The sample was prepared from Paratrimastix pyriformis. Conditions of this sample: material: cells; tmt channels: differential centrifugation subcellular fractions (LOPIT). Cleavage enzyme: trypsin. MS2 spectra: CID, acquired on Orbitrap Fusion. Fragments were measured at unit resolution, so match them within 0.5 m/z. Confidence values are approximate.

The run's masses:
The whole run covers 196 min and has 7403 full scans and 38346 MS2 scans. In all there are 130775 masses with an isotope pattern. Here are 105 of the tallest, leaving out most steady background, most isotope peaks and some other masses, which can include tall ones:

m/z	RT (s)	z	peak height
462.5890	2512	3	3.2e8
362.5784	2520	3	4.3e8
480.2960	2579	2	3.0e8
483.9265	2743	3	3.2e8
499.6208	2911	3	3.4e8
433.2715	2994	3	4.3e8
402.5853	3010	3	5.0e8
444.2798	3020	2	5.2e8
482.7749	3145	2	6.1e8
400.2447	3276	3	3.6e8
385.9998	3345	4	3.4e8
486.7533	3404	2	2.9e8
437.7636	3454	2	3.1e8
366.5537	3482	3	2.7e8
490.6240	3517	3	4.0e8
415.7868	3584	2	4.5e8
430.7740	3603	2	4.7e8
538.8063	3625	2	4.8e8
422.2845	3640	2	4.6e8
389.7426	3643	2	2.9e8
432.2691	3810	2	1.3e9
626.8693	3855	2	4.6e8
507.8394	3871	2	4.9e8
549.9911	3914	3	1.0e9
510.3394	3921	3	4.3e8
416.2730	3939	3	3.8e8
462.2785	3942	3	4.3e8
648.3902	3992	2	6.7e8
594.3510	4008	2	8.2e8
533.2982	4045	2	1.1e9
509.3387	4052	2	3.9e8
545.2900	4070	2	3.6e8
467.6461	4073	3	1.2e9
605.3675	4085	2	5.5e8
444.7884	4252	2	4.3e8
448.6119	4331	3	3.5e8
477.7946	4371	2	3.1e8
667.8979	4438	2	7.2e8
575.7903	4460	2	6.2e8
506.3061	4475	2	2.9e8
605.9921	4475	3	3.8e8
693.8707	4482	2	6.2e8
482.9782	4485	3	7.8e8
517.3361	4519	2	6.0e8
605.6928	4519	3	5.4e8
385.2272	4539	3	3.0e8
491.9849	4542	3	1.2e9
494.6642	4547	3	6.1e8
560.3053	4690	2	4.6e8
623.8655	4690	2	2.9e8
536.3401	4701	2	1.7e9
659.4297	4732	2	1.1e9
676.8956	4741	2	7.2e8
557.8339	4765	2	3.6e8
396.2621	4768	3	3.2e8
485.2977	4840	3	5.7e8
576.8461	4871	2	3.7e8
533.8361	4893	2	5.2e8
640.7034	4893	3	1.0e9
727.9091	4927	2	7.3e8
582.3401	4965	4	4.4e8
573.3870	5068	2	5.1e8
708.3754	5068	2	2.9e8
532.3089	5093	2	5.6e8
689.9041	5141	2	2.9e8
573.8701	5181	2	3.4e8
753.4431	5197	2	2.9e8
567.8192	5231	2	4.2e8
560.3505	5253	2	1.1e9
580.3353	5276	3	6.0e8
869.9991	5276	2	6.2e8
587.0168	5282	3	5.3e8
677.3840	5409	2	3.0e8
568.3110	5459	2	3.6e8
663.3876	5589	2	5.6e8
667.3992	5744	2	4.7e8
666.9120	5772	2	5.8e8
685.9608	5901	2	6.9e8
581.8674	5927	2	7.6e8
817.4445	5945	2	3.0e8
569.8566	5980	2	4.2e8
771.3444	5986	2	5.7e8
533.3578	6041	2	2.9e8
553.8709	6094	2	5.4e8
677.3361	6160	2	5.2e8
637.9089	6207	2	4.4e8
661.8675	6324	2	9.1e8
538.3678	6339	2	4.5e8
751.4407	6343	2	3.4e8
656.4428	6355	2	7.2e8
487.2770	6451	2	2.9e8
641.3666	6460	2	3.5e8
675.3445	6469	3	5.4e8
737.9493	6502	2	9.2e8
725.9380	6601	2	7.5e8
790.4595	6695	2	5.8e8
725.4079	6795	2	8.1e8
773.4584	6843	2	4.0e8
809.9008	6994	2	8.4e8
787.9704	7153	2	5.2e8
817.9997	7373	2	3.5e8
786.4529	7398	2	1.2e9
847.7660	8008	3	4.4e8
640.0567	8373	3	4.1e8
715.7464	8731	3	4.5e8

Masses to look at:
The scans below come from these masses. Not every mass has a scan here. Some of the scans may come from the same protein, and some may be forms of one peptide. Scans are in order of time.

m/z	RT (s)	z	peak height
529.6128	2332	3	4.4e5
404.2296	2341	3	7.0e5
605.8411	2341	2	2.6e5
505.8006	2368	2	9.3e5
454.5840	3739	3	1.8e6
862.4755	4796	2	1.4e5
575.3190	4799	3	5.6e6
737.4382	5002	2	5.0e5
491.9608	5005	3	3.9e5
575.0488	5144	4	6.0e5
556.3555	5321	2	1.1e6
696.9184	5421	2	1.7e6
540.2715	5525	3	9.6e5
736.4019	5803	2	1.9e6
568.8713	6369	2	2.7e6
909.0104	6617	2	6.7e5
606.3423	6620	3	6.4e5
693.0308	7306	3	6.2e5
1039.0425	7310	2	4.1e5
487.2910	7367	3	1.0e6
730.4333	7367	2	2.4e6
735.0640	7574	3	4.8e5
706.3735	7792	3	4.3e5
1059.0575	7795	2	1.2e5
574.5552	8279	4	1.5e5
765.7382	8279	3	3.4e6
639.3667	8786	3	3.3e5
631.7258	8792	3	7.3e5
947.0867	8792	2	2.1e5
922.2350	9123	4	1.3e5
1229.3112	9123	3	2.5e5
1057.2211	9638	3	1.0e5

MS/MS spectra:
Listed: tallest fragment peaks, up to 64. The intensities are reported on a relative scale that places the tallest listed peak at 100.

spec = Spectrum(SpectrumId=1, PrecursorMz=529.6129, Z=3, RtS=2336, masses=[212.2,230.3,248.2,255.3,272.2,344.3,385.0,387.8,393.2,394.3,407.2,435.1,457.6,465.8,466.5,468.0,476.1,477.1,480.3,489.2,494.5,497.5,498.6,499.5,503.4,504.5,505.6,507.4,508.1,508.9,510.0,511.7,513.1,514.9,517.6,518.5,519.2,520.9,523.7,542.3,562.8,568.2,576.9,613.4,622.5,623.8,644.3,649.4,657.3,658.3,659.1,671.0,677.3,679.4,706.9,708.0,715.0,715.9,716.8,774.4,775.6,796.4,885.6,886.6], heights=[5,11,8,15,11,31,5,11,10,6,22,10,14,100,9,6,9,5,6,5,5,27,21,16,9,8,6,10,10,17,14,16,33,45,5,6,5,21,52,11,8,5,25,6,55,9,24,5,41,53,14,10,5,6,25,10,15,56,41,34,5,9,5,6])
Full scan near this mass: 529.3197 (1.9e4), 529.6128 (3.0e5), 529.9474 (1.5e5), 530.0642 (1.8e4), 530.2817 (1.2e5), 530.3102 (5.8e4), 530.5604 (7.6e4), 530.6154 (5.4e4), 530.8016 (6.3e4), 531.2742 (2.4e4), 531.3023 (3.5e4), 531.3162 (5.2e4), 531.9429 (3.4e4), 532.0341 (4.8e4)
Fragment annotation:
272.2  y2 +PR
435.1  y3 +Y
677.3  y5 +NQ
774.4  y6 +P
387.8  y6^2+
465.8  y7^2+ +R
622.5  y10^2+ +PTD
344.3  b1 +(+229.16)-N
542.3  b3 +PT
657.3  b4 +D
407.2  b5^2+ +R
513.1  b7^2+ +PN
576.9  b8^2+ +Q
658.3  b9^2+ +Y
706.9  b10^2+ +P
613.4  y10-H2O^2+
649.4  b9-H2O^2+
First choice: (+229.16)-NPTDRPNQYPR
ID confidence: very strong
Alternative assignments: none in contention

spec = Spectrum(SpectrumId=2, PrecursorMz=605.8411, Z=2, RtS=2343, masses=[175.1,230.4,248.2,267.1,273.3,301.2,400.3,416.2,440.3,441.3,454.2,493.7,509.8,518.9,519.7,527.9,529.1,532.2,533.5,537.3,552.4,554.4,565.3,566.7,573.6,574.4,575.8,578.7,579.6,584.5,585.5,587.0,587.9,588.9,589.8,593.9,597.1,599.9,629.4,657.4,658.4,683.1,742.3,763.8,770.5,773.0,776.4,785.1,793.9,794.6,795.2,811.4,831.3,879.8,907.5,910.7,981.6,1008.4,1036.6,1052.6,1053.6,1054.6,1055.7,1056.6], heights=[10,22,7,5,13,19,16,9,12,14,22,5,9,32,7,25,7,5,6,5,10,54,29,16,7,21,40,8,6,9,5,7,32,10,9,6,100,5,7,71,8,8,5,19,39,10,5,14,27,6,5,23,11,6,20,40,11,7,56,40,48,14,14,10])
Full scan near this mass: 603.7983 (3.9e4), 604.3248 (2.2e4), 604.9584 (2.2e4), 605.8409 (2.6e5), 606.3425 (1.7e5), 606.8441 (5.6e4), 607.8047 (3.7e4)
Fragment annotation:
175.1  y1 +R
441.3  y3 +HE
554.4  y4 +L
811.4  y6 +QE
910.7  y7 +V
301.2  b1 +(+229.16)-A
400.3  b2 +V
657.4  b4 +QE
770.5  b5 +L
907.5  b6 +H
454.2  b6^2+
1036.6  b7 +E
518.9  b7^2+
537.3  y4-NH3
273.3  a1
629.4  a4
597.1  precursor-H2O^2+
658.4  b4 M+1
First choice: (+229.16)-AVQELHER
ID confidence: very strong
Alternative assignments: none in contention

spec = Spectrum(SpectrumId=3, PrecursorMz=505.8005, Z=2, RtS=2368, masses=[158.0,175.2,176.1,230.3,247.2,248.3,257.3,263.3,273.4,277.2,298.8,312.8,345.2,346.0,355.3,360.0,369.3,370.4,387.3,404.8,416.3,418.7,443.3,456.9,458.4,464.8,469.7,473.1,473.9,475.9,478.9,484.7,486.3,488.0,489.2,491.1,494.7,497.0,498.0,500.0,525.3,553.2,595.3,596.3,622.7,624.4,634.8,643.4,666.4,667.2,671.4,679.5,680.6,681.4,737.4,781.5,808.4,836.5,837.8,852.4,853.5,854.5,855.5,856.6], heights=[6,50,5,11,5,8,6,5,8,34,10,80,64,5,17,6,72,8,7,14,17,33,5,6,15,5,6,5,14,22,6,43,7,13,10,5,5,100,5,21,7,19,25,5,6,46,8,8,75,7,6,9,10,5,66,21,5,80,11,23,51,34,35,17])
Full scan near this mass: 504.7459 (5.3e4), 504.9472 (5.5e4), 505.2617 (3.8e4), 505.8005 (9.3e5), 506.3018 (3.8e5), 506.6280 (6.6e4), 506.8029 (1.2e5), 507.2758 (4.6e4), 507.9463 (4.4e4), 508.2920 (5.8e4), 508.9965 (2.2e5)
Fragment annotation:
175.2  y1 +R
387.3  y3 +LV
458.4  y4 +A
595.3  y5 +H
666.4  y6 +A
345.2  b1 +(+229.16)-D
416.3  b2 +A
553.2  b3 +H
624.4  b4 +A
312.8  b4^2+
737.4  b5 +L
836.5  b6 +V
418.7  b6^2+
158.0  y1-NH3
525.3  a3
369.3  b5^2+ or y3-H2O
497.0  precursor-H2O^2+
667.2  y6 M+1
First choice: (+229.16)-DAHALVR
ID confidence: strong
Alternative assignments: none in contention

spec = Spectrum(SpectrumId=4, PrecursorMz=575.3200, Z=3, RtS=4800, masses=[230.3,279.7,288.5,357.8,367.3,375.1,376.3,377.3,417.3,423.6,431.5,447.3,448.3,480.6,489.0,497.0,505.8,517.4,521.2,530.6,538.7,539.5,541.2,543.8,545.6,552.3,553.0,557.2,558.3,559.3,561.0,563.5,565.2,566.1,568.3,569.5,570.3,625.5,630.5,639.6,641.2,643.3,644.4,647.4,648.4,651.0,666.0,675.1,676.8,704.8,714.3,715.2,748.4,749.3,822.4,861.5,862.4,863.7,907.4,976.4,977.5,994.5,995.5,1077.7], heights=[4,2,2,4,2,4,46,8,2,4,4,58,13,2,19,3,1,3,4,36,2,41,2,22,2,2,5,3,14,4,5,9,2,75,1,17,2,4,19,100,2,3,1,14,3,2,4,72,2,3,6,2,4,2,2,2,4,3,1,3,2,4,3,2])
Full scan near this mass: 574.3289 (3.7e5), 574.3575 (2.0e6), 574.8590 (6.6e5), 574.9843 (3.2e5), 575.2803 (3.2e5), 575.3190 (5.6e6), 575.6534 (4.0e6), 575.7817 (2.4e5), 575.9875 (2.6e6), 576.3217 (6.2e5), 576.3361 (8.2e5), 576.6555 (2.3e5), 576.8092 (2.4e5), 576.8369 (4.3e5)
Fragment annotation:
376.3  y1 +K(+229.16)
447.3  y2 +A
647.4  y4 +AE
748.4  y5 +T
863.7  y6 +D
643.3  b3 +(+229.16)-HLY
714.3  b4 +A
357.8  b4^2+
861.5  b5 +F
431.5  b5^2+
976.4  b6 +D
489.0  b6^2+
539.5  b7^2+ +T
639.6  b9^2+ +AE
675.1  b10^2+ +A
558.3  y3-H2O
530.6  b7-H2O^2+
566.1  b8-H2O^2+
630.5  b9-H2O^2+ or y4-NH3
569.5  precursor-H2O^3+
377.3  y1 M+1
448.3  y2 M+1
559.3  y3-H2O M+1
644.4  b3 M+1
648.4  y4 M+1
715.2  b4 M+1
749.3  y5 M+1
977.5  b6 M+1
First choice: (+229.16)-HLYAFDTAEAK(+229.16)
ID confidence: very strong
Alternative assignments: none in contention

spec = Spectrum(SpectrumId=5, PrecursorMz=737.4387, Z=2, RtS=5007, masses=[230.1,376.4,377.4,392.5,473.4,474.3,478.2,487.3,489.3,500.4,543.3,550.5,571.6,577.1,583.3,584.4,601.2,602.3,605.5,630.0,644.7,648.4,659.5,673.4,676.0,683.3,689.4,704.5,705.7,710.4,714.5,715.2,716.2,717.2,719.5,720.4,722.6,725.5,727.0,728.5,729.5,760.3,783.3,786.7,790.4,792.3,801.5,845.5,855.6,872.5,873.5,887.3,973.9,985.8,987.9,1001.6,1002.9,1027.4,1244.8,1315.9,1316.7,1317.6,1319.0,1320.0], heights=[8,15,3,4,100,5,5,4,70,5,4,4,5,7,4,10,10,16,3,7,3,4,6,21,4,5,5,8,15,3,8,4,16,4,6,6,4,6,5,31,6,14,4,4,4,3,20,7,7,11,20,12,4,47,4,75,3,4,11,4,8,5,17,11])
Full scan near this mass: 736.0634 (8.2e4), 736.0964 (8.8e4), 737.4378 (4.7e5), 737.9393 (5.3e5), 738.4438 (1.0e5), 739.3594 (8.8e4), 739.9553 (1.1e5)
Fragment annotation:
376.4  y1 +K(+229.16)
473.4  y2 +P
601.2  y3 +Q
714.5  y4 +L
801.5  y5 +S
872.5  y6 +A
985.8  y7 +L
489.3  b3 +(+229.16)-SGD
602.3  b4 +L
673.4  b5 +A
760.3  b6 +S
873.5  b7 +L
1001.6  b8 +Q
583.3  y3-H2O
845.5  a7
584.4  b4-H2O or y3-NH3
728.5  precursor-H2O^2+
377.4  y1 M+1
474.3  y2 M+1
First choice: (+229.16)-SGDLASLQPK(+229.16)
ID confidence: very strong
Alternative assignments: none in contention

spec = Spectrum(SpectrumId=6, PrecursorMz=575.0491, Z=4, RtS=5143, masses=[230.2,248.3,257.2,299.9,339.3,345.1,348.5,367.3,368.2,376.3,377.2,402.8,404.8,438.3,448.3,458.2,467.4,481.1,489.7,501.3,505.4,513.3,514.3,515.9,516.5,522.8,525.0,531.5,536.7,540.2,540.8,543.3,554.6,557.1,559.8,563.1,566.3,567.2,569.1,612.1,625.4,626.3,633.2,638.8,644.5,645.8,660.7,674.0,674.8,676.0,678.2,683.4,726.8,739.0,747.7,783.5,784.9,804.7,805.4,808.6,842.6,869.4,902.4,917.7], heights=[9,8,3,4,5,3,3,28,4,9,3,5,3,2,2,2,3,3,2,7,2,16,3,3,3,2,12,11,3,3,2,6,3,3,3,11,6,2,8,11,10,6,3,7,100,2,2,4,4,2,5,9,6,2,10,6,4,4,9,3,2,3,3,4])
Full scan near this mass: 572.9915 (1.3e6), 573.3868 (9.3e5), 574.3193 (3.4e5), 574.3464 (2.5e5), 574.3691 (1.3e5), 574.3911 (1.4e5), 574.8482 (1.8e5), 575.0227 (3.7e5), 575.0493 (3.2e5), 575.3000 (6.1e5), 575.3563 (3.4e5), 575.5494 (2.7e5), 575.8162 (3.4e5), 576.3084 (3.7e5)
Fragment annotation: nothing assigned
First choice: unidentified

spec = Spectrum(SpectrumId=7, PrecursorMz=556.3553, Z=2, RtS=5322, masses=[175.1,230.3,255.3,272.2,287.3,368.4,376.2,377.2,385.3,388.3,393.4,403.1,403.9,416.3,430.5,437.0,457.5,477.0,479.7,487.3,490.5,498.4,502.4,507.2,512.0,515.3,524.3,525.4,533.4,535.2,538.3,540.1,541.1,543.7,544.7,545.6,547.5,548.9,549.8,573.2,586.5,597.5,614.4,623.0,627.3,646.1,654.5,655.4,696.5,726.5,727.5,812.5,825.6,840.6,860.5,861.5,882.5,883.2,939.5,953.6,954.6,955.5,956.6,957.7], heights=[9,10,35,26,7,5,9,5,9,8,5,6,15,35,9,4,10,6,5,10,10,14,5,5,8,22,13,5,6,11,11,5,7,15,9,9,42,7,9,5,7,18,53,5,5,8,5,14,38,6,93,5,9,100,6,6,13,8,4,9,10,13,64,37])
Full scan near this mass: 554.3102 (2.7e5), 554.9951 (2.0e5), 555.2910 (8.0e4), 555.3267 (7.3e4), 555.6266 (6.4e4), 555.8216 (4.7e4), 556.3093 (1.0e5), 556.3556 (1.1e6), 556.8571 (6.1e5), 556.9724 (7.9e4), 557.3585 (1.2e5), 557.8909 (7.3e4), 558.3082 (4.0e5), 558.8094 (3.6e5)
Fragment annotation:
175.1  y1 +R
272.2  y2 +P
385.3  y3 +I
498.4  y4 +L
597.5  y5 +V
696.5  y6 +V
825.6  y7 +E
287.3  b1 +(+229.16)-G
416.3  b2 +E
515.3  b3 +V
614.4  b4 +V
727.5  b5 +L
840.6  b6 +I
388.3  a2
487.3  a3
586.5  a4
547.5  precursor-H2O^2+
First choice: (+229.16)-GEVVLIPR
ID confidence: very strong
Alternative assignments: none in contention

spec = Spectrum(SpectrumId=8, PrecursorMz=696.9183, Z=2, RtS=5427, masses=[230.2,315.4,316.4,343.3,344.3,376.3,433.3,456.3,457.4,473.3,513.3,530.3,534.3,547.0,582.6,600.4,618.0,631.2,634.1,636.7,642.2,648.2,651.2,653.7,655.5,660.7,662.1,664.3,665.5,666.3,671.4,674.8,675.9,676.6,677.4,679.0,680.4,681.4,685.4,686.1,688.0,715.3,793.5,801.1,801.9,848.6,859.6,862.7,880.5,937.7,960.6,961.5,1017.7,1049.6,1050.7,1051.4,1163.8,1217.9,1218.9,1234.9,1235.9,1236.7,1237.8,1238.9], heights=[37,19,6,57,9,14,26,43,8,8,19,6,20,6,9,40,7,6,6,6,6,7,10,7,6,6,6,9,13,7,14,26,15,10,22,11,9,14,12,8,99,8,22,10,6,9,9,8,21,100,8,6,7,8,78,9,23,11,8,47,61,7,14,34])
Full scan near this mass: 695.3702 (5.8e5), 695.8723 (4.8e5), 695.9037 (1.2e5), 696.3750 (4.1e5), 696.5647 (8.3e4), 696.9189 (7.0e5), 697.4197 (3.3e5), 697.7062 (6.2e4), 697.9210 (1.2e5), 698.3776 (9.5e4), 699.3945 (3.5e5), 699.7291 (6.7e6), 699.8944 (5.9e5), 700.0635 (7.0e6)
Fragment annotation:
376.3  y1 +K(+229.16)
433.3  y2 +G
534.3  y3 +T
793.5  y5 +VC(+57.02)
880.5  y6 +S
937.7  y7 +G
1050.7  y8 +L
343.3  b1 +(+229.16)-L
456.3  b2 +L
513.3  b3 +G
600.4  b4 +S
859.6  b6 +VC(+57.02)
960.6  b7 +T
1017.7  b8 +G
677.4  y4-NH3
681.4  b5-H2O
315.4  a1
671.4  a5
688.0  precursor-H2O^2+
457.4  b2 M+1
961.5  b7 M+1
First choice: (+229.16)-LLGSVC(+57.02)TGK(+229.16)
ID confidence: very strong
Alternative assignments: none in contention

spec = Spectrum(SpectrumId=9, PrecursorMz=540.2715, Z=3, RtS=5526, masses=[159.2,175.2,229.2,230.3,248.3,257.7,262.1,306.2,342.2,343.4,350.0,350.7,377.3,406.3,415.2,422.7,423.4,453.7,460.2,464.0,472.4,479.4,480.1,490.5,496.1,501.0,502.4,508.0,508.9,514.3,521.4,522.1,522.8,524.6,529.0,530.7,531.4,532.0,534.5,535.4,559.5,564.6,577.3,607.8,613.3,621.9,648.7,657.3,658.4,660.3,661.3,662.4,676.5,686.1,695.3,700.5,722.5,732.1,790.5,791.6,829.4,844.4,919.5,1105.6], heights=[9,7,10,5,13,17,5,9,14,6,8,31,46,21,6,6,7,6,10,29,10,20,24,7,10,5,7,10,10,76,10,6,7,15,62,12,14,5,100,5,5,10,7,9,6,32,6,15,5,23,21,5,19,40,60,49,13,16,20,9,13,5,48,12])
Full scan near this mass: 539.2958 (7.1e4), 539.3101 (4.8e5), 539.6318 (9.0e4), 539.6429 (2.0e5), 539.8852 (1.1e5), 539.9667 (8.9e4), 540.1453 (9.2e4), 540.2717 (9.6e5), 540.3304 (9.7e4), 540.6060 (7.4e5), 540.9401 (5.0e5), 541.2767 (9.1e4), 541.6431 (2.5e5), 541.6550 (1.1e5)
Fragment annotation:
175.2  y1 +R
306.2  y2 +M
377.3  y3 +A
514.3  y4 +H
257.7  y4^2+
700.5  y5 +W
350.7  y5^2+
829.4  y6 +E
415.2  y6^2+
472.4  y7^2+ +N
676.5  b4
790.5  b5 +N
919.5  b6 +E
460.2  b6^2+
1105.6  b7 +W
621.9  b8^2+ +H
657.3  b9^2+ +A
406.3  y6-H2O^2+
534.5  precursor-H2O^3+
159.2  imm(W)
791.6  b5 M+1
First choice: (+229.16)-LGEFNEWHAMR
ID confidence: very strong
Alternative assignments: none in contention

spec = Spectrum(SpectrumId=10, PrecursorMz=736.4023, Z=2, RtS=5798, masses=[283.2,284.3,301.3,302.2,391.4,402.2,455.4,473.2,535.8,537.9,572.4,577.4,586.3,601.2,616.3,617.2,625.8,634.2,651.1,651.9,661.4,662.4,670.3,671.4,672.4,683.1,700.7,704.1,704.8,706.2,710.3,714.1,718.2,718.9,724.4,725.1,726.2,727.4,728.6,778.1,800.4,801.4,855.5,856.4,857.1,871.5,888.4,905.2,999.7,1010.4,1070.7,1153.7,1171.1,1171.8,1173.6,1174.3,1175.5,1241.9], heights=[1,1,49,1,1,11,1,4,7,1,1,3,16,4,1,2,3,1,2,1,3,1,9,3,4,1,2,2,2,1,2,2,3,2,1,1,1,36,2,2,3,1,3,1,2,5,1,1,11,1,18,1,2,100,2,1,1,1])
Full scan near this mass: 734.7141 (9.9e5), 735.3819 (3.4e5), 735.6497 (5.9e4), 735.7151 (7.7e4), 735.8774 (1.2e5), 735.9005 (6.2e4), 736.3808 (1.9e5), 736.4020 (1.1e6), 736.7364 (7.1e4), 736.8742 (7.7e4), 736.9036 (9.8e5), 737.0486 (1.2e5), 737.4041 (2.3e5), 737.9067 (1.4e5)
Fragment annotation:
301.3  y3 +PAN
402.2  y4 +T
473.2  y5 +A
601.2  y6 +Q
672.4  y7 +A
671.4  b4
800.4  b5 +E
871.5  b6 +A
999.7  b7 +Q
1070.7  b8 +A
1171.8  b9 +T
727.4  precursor-H2O^2+
First choice: (+229.16)-LSQIEAQATPAN
ID confidence: very strong
Alternative assignments: none in contention

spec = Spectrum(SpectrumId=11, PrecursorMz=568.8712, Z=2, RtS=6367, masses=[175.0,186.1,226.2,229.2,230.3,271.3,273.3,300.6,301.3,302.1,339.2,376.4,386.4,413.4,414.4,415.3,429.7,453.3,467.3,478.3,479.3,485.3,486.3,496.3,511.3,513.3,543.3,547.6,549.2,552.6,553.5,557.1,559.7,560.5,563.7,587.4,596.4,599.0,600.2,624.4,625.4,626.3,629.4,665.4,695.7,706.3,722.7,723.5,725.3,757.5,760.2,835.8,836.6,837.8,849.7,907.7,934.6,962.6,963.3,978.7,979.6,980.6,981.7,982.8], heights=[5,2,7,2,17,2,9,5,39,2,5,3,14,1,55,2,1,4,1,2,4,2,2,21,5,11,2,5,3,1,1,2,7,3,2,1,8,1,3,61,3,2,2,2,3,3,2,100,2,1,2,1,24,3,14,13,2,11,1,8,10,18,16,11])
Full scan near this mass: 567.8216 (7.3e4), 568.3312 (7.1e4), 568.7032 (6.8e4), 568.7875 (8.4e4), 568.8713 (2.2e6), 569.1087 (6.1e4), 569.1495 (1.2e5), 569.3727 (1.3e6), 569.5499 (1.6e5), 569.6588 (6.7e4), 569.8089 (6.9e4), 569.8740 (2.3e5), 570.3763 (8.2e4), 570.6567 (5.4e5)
Fragment annotation:
175.0  y1 +R
513.3  y4 +PQL
723.5  y6 +PI
836.6  y7 +L
301.3  b1 +(+229.16)-A
414.4  b2 +L
511.3  b3 +P
624.4  b4 +I
849.7  b6 +PQ
962.6  b7 +L
271.3  y2-NH3
496.3  y4-NH3
706.3  y6-NH3
273.3  a1
386.4  a2
596.4  a4
934.6  a7
415.3  b2 M+1
625.4  b4 M+1
First choice: (+229.16)-ALPIPQLR
ID confidence: very strong
Alternative assignments: none in contention

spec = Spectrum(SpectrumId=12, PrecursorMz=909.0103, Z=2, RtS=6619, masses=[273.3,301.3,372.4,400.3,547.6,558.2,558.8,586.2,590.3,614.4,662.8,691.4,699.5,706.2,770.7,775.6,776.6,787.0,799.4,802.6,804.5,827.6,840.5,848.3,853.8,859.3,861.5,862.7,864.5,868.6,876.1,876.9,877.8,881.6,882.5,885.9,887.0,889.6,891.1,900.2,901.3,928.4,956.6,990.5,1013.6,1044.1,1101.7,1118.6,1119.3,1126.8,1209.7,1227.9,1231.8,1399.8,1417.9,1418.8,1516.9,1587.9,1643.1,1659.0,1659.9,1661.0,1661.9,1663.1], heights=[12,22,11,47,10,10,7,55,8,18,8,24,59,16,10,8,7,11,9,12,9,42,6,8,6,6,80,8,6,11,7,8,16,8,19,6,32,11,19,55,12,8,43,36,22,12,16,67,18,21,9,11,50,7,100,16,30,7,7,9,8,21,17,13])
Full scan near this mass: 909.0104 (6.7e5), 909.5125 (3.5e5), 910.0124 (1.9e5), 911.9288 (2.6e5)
Fragment annotation:
590.3  y6
691.4  y7 +T
804.5  y8 +I
861.5  y9 +G
990.5  y10 +E
1118.6  y11 +Q
1231.8  y12 +L
1417.9  y13 +W
1516.9  y14 +V
301.3  b1 +(+229.16)-A
400.3  b2 +V
586.2  b3 +W
699.5  b4 +L
827.6  b5 +Q
956.6  b6 +E
1013.6  b7 +G
1126.8  b8 +I
1643.1  b14
1399.8  y13-H2O
1209.7  b9-H2O
273.3  a1
372.4  a2
900.2  precursor-H2O^2+
1418.8  y13 M+1
First choice: (+229.16)-AVWLQEGITTTAAAR
ID confidence: very strong
Alternative assignments: none in contention

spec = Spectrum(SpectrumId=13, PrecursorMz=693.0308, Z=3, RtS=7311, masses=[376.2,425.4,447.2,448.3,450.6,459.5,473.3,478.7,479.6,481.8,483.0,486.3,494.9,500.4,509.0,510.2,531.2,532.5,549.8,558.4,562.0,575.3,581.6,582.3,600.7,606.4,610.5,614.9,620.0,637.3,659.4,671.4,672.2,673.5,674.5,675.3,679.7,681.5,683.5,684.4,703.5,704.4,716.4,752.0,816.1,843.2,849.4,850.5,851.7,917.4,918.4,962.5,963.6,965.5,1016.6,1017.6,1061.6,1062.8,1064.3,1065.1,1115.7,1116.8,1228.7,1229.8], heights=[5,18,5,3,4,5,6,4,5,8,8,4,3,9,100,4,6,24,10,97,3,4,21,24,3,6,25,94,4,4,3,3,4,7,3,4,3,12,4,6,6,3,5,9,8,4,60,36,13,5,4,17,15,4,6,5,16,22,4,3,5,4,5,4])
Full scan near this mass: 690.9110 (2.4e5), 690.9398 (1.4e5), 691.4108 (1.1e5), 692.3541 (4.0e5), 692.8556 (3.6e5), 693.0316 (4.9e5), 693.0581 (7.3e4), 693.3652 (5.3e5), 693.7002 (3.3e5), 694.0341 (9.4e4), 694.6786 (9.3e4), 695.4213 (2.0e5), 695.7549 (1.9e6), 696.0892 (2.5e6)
Fragment annotation:
637.3  y5
849.4  y7 +PD
425.4  y7^2+
962.5  y8 +I
481.8  y8^2+
1061.6  y9 +V
681.5  y12^2+ +SNV
659.4  b4
716.4  b5 +G
917.4  b7 +SN
1016.6  b8 +V
509.0  b8^2+
1115.7  b9 +V
558.4  b9^2+
1228.7  b10 +I
614.9  b10^2+
850.5  y7 M+1
918.4  b7 M+1
1017.6  b8 M+1
1116.8  b9 M+1
1229.8  b10 M+1
First choice: (+229.16)-VDSQGSNVVIPDSFDLR
ID confidence: very strong
Alternative assignments: none in contention

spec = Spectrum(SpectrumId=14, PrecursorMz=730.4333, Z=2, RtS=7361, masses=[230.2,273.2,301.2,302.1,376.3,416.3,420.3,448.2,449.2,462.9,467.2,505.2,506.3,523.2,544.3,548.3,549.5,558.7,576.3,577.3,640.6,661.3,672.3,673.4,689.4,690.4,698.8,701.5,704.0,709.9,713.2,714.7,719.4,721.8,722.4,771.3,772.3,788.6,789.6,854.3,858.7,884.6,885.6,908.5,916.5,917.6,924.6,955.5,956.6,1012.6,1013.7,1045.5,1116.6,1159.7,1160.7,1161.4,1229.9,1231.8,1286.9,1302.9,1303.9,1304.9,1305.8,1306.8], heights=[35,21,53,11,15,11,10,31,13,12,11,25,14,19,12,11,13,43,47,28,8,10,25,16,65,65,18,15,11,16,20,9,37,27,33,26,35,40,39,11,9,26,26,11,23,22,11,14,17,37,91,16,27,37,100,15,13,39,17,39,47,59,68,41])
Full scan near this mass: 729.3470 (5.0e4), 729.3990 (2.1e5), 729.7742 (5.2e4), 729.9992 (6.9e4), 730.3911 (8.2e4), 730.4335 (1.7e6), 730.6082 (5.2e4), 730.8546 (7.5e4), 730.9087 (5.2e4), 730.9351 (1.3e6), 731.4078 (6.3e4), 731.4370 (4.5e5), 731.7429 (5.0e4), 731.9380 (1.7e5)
Fragment annotation:
416.3  y4
544.3  y5 +Q
672.3  y6 +Q
771.3  y7 +V
884.6  y8 +I
955.5  y9 +A
1012.6  y10 +G
1159.7  y11 +F
301.2  b1 +(+229.16)-A
448.2  b2 +F
505.2  b3 +G
576.3  b4 +A
689.4  b5 +I
788.6  b6 +V
916.5  b7 +Q
273.2  a1
420.3  a2
548.3  a4
661.3  a5
722.4  precursor-NH3^2+
First choice: (+229.16)-AFGAIVQQALGR
ID confidence: very strong
Alternative assignments: none in contention

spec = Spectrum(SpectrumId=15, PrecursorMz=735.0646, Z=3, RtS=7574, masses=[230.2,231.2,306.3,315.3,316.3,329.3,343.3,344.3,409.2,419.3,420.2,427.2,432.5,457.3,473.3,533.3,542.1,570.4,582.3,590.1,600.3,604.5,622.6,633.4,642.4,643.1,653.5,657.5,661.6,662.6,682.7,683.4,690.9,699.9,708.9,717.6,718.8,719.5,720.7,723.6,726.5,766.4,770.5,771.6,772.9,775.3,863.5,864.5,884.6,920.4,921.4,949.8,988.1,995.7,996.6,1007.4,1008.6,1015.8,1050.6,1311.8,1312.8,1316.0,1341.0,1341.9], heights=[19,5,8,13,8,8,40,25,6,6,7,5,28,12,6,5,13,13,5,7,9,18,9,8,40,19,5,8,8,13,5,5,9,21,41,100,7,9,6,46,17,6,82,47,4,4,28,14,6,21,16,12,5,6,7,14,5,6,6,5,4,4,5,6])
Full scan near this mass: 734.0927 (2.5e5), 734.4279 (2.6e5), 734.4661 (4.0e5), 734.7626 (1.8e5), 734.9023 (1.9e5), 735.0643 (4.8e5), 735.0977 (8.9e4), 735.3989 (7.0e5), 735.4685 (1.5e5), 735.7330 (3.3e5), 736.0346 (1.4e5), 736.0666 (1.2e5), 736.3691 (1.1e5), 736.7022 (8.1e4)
Fragment annotation:
306.3  y2 +MR
419.3  y3 +L
582.3  y4 +Y
766.4  y6 +PS
863.5  y7 +P
432.5  y7^2+
920.4  y8 +G
1007.4  y9 +S
604.5  y11^2+ +SN
717.6  y13^2+ +PQ
343.3  b1 +(+229.16)-L
600.3  b4 +SGL
657.5  b5 +G
770.5  b6 +L
995.7  b8 +PQ
542.1  b9^2+ +S
642.4  b11^2+ +NS
719.5  b13^2+ +GP
949.8  b17^2+
633.4  b11-H2O^2+
315.3  a1
771.6  b6 M+1
864.5  y7 M+1
921.4  y8 M+1
First choice: (+229.16)-LSGLGLPQSNSGPPSYLMR
ID confidence: very strong
Alternative assignments: none in contention

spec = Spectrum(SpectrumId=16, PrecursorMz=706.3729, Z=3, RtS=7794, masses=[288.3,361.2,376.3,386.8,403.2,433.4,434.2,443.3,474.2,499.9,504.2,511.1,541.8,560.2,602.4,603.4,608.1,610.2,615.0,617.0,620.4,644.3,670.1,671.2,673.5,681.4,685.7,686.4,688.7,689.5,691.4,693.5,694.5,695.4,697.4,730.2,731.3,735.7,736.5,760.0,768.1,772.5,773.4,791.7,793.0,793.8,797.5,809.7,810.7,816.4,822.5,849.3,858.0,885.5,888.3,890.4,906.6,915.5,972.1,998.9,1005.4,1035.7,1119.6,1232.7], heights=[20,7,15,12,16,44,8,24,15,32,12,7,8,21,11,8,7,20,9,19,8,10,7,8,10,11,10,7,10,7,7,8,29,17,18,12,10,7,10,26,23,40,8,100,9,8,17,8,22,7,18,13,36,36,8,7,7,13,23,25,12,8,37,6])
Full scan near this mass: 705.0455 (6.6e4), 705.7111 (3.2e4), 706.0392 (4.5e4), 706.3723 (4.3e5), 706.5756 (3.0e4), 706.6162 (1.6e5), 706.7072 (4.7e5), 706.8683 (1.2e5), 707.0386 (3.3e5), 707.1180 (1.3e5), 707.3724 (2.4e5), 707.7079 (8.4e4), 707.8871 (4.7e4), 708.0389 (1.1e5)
Fragment annotation:
288.3  y2 +LR
403.2  y3 +D
474.2  y4 +A
602.4  y5 +Q
730.2  y6 +Q
890.4  y7 +C(+57.02)
1005.4  y8 +D
1119.6  y9 +N
560.2  y9^2+
1232.7  y10 +I
617.0  y10^2+
644.3  b4
772.5  b6 +GA
885.5  b7 +L
998.9  b8 +I
499.9  b8^2+
694.5  b11^2+ +NDC(+57.02)
822.5  b13^2+ +QQ
858.0  b14^2+ +A
915.5  b15^2+ +D
972.1  b16^2+ +L
608.1  y10-H2O^2+
906.6  b15-H2O^2+
673.5  y11^2+ or a5
773.4  b6 M+1
First choice: (+229.16)-GPFLGALINDC(+57.02)QQADLR
ID confidence: very strong
Alternative assignments: none in contention

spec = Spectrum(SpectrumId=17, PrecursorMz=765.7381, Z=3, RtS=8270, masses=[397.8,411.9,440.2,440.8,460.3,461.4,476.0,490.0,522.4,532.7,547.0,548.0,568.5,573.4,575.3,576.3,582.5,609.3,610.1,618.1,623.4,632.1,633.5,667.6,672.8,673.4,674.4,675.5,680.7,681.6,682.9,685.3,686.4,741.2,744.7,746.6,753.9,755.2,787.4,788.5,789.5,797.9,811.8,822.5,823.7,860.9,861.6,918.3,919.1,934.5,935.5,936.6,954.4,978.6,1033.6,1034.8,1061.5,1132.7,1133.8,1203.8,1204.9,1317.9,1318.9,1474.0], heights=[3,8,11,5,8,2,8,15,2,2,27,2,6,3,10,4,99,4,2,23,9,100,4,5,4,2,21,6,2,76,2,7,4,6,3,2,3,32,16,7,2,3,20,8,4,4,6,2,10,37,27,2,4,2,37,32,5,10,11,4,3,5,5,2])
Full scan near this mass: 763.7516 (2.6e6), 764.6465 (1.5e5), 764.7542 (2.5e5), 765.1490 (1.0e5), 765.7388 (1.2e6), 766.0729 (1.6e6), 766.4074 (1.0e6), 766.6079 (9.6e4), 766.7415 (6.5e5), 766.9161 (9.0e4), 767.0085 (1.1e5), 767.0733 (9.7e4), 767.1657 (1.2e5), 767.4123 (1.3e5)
Fragment annotation:
460.3  y4
575.3  y5 +D
674.4  y6 +V
787.4  y7 +I
934.5  y8 +F
1033.6  y9 +V
1132.7  y10 +V
1203.8  y11 +A
522.4  b2 +(+229.16)-EY
685.3  b3 +Y
822.5  b4 +H
411.9  b4^2+
440.2  b5^2+ +G
978.6  b6 +V
490.0  b6^2+
547.0  b7^2+ +N
582.5  b8^2+ +A
632.1  b9^2+ +V
681.6  b10^2+ +V
755.2  b11^2+ +F
811.8  b12^2+ +I
860.9  b13^2+ +V
461.4  y4 M+1
576.3  y5 M+1
675.5  y6 M+1
686.4  b3 M+1
788.5  y7 M+1
823.7  b4 M+1
935.5  y8 M+1
1204.9  y11 M+1
First choice: (+229.16)-EYYHGVNAVVFIVDAVDR
ID confidence: very strong
Alternative assignments: none in contention

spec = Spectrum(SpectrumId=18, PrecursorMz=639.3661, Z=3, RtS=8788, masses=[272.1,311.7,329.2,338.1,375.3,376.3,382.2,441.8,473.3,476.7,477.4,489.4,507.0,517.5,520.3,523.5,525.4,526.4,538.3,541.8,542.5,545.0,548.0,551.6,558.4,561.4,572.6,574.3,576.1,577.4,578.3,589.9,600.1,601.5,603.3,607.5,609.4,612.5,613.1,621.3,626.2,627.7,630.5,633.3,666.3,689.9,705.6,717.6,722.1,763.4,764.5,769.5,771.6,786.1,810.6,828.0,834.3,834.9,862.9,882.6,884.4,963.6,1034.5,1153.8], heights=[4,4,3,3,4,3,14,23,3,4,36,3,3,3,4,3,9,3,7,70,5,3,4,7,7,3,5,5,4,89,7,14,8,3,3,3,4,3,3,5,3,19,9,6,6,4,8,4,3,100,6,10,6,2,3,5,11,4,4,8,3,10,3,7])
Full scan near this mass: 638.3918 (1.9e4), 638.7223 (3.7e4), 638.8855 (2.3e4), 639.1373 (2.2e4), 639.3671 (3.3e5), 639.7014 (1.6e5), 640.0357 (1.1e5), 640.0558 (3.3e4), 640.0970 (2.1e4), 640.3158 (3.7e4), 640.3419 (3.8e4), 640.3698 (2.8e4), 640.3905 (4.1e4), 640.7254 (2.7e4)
Fragment annotation:
375.3  y3 +LSR
538.3  y4 +Y
609.4  y5 +A
666.3  y6 +G
763.4  y7 +P
382.2  y7^2+
834.3  y8 +A
963.6  y9 +E
1034.5  y10 +A
574.3  y11^2+ +L
329.2  b1 +(+229.16)-V
525.4  b3 +PV
769.5  b5 +PF
882.6  b6 +L
441.8  b6^2+
477.4  b7^2+ +A
541.8  b8^2+ +E
1153.8  b9 +A
577.4  b9^2+
520.3  y4-H2O
526.4  b3 M+1
764.5  y7 M+1
First choice: (+229.16)-VPVPFLAEAPGAYLSR
ID confidence: very strong
Alternative assignments: none in contention

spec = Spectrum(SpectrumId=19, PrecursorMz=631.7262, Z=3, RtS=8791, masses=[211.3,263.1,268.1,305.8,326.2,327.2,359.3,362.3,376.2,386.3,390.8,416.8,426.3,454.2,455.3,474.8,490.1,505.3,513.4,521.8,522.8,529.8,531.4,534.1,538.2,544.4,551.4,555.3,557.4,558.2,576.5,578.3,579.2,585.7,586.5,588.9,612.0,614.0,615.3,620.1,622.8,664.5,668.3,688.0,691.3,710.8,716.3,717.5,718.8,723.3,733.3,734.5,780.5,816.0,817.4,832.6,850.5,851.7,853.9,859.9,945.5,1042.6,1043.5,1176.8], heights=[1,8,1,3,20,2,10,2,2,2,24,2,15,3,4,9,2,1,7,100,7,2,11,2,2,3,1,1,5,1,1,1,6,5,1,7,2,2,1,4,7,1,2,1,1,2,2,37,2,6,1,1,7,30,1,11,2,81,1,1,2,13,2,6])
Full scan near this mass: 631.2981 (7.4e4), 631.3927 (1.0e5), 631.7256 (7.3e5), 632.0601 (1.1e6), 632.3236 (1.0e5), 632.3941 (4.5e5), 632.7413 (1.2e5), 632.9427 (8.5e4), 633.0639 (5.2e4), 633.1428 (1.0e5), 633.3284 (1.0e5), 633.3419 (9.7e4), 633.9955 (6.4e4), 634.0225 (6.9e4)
Fragment annotation:
263.1  y2 +PF
717.5  y4 +PK(+229.16)
359.3  y4^2+
832.6  y5 +D
1042.6  y7 +PL
521.8  y7^2+
557.4  y8^2+ +A
585.7  y9^2+ +G
513.4  b3 +(+229.16)-AVL
723.3  b5 +PL
780.5  b6 +G
390.8  b6^2+
851.7  b7 +A
426.3  b7^2+
474.8  b8^2+ +P
531.4  b9^2+ +L
1176.8  b10 +D
588.9  b10^2+
816.0  b12^2+ +PK(+229.16)
1043.5  y7 M+1
First choice: (+229.16)-AVLPLGAPLDPK(+229.16)PF
ID confidence: very strong
Alternative assignments: none in contention

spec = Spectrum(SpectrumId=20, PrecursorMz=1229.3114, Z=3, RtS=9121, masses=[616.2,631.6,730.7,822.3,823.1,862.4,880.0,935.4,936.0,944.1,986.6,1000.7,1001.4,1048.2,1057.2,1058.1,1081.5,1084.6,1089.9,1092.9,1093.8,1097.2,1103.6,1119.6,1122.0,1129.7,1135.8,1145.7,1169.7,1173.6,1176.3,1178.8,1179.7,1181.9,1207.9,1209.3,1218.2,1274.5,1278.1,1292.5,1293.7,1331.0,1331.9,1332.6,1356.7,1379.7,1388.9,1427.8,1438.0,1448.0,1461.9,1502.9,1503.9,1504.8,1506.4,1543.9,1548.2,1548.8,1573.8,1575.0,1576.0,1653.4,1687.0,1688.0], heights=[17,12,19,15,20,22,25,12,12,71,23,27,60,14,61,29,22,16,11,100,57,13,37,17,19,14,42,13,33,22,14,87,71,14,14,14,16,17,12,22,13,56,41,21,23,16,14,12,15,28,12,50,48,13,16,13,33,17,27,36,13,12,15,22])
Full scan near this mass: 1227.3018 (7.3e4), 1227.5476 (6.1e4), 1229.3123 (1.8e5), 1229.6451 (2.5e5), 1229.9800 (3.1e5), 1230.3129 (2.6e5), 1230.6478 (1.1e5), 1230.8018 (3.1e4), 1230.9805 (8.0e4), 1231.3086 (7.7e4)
Fragment annotation:
862.4  y7
1103.6  y9 +QI
1331.0  y12 +GGI
1502.9  y14 +GD
1573.8  y15 +A
1687.0  y16 +L
616.2  b3 +(+229.16)-DRD
1129.7  b9
1388.9  b11 +C(+57.02)V
944.1  b16^2+
1000.7  b17^2+ +I
1057.2  b18^2+ +L
1092.9  b19^2+ +A
1178.8  b21^2+ +GD
1292.5  b24^2+ +GGI
1548.2  b28^2+
1653.4  b30^2+ +PL
1427.8  y13-H2O
1048.2  b18-H2O^2+
1331.9  y12 M+1
1503.9  y14 M+1
First choice: (+229.16)-DRDATVAGNC(+57.02)VAALNEILAGDGGIQINRPLVTY
ID confidence: strong
Alternative assignments: none in contention

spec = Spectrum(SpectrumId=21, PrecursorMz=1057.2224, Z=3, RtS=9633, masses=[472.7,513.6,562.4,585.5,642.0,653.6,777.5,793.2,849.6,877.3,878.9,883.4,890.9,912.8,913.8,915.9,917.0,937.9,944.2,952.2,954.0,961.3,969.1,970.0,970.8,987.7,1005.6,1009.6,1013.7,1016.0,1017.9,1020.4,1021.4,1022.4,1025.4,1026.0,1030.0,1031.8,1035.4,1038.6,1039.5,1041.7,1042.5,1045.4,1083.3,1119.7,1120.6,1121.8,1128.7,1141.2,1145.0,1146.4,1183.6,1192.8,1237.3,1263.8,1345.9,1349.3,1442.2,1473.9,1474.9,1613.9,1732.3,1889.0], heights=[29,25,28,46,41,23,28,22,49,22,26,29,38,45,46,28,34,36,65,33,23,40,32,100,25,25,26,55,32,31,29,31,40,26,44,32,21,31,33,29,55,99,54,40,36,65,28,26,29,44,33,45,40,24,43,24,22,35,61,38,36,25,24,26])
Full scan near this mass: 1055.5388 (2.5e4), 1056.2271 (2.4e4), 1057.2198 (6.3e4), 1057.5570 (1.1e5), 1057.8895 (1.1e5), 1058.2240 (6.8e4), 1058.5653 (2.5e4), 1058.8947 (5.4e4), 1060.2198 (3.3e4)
Relative to scan 16, this peptide measures about 1052.55 Da heavier. The peaks in common include scan 16's y8 and y9. Moved by the same mass, divided by the ion's charge: that scan's b8^2+ to 1026.0 (b17^2+ here), b15^2+ to 1442.2 (b24^2+ here).
Fragment annotation:
890.9  y7
1005.6  y8 +D
1119.7  y9 +N
1345.9  y11 +LI
1473.9  y13 +GA
915.9  y16^2+ +PFL
642.0  b9^2+
970.0  b16^2+
1026.0  b17^2+ +I
1083.3  b18^2+ +N
1442.2  b24^2+
987.7  y8-H2O
1038.6  b7-H2O
585.5  b8^2+ or y5-NH3
1120.6  y9 M+1
1474.9  y13 M+1
First choice: (+229.16)-RGPEMQQILGPFLGALINDC(+57.02)QQADLR
ID confidence: strong
Alternative assignments: none in contention

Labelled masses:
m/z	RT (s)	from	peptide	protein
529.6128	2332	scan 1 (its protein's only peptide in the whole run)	(+229.16)-NPTDRPNQYPR	Telomere-associated protein RIF1 (A0ABQ8UJ42) (rests on one peptide)
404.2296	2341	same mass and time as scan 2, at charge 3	(+229.16)-AVQELHER	Inositol 1 (A0ABQ8UZI5)
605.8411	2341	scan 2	(+229.16)-AVQELHER	Inositol 1 (A0ABQ8UZI5)
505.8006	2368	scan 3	(+229.16)-DAHALVR	Nuclear pore complex protein Nup85 (A0ABQ8UMD2)
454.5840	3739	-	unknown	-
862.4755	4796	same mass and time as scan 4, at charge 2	(+229.16)-HLYAFDTAEAK(+229.16)	Adaptor protein complex 4 (AP-4) (A0ABQ8UIF9)
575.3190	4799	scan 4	(+229.16)-HLYAFDTAEAK(+229.16)	Adaptor protein complex 4 (AP-4) (A0ABQ8UIF9)
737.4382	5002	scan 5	(+229.16)-SGDLASLQPK(+229.16)	O-phosphoseryl-tRNA(Sec) selenium transferase (A0ABQ8U7Y9)
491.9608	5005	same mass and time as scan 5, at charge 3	(+229.16)-SGDLASLQPK(+229.16)	O-phosphoseryl-tRNA(Sec) selenium transferase (A0ABQ8U7Y9)
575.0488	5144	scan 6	unknown	-
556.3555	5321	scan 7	(+229.16)-GEVVLIPR	O-phosphoseryl-tRNA(Sec) selenium transferase (A0ABQ8U7Y9)
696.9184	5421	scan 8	(+229.16)-LLGSVC(+57.02)TGK(+229.16)	Inositol 1 (A0ABQ8UZI5)
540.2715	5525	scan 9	(+229.16)-LGEFNEWHAMR	Adaptor protein complex 4 (AP-4) (A0ABQ8UIF9)
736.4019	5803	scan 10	(+229.16)-LSQIEAQATPAN	Adaptor protein complex 4 (AP-4) (A0ABQ8UIF9)
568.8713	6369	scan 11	(+229.16)-ALPIPQLR	CoA-binding domain protein (A0ABQ8UM43)
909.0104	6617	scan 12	(+229.16)-AVWLQEGITTTAAAR	CoA-binding domain protein (A0ABQ8UM43)
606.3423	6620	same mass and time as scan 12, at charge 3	(+229.16)-AVWLQEGITTTAAAR	CoA-binding domain protein (A0ABQ8UM43)
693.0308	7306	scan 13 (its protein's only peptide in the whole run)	(+229.16)-VDSQGSNVVIPDSFDLR	C1 family cathepsin B20 (A0ABQ8UIH0) (rests on one peptide)
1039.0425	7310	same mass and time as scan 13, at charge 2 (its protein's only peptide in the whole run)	(+229.16)-VDSQGSNVVIPDSFDLR	C1 family cathepsin B20 (A0ABQ8UIH0) (rests on one peptide)
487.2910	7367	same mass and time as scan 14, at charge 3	(+229.16)-AFGAIVQQALGR	Adaptor protein complex 4 (AP-4) (A0ABQ8UIF9)
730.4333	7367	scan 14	(+229.16)-AFGAIVQQALGR	Adaptor protein complex 4 (AP-4) (A0ABQ8UIF9)
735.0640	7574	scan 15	(+229.16)-LSGLGLPQSNSGPPSYLMR	Inositol 1 (A0ABQ8UZI5)
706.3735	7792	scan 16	(+229.16)-GPFLGALINDC(+57.02)QQADLR	Adaptor protein complex 4 (AP-4) (A0ABQ8UIF9)
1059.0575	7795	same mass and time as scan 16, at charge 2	(+229.16)-GPFLGALINDC(+57.02)QQADLR	Adaptor protein complex 4 (AP-4) (A0ABQ8UIF9)
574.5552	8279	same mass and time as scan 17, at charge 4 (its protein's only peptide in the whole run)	(+229.16)-EYYHGVNAVVFIVDAVDR	GTP-binding protein SAR1B (A0ABQ8ULI3) (rests on one peptide)
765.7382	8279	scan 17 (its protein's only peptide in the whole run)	(+229.16)-EYYHGVNAVVFIVDAVDR	GTP-binding protein SAR1B (A0ABQ8ULI3) (rests on one peptide)
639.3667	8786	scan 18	(+229.16)-VPVPFLAEAPGAYLSR	Nuclear pore complex protein Nup85 (A0ABQ8UMD2)
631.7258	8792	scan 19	(+229.16)-AVLPLGAPLDPK(+229.16)PF	Inositol 1 (A0ABQ8UZI5)
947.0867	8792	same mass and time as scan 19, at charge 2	(+229.16)-AVLPLGAPLDPK(+229.16)PF	Inositol 1 (A0ABQ8UZI5)
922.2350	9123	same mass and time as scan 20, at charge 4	(+229.16)-DRDATVAGNC(+57.02)VAALNEILAGDGGIQINRPLVTY	Adaptor protein complex 4 (AP-4) (A0ABQ8UIF9)
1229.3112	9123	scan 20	(+229.16)-DRDATVAGNC(+57.02)VAALNEILAGDGGIQINRPLVTY	Adaptor protein complex 4 (AP-4) (A0ABQ8UIF9)
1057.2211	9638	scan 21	(+229.16)-RGPEMQQILGPFLGALINDC(+57.02)QQADLR	Adaptor protein complex 4 (AP-4) (A0ABQ8UIF9)

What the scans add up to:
- Scans 2, 8, 15 and 19: 4 peptides of Inositol 1 (PAPYR_211, A0ABQ8UZI5). These scans cover residues 1649-1667, 2102-2110, 2813-2826 and 3448-3455 of its 3476 residues.
- Scans 3 and 18: 2 peptides of Nuclear pore complex protein Nup85 (PAPYR_4953, A0ABQ8UMD2). These scans cover residues 196-211 and 339-345 of its 765 residues.
- Scans 4, 9, 10, 14, 16, 20 and 21: 7 peptides of Adaptor protein complex 4 (AP-4) (PAPYR_6180, A0ABQ8UIF9). These scans cover residues 181-213, 218-228, 438-448, 517-542, 620-631 and 786-797 of its 799 residues.
- Scans 5 and 7: 2 peptides of O-phosphoseryl-tRNA(Sec) selenium transferase (PAPYR_10362, A0ABQ8U7Y9). These scans cover residues 98-107 and 162-169 of its 553 residues.
- Scans 11 and 12: 2 peptides of CoA-binding domain protein (PAPYR_3934, A0ABQ8UM43). These scans cover residues 89-111 of its 139 residues.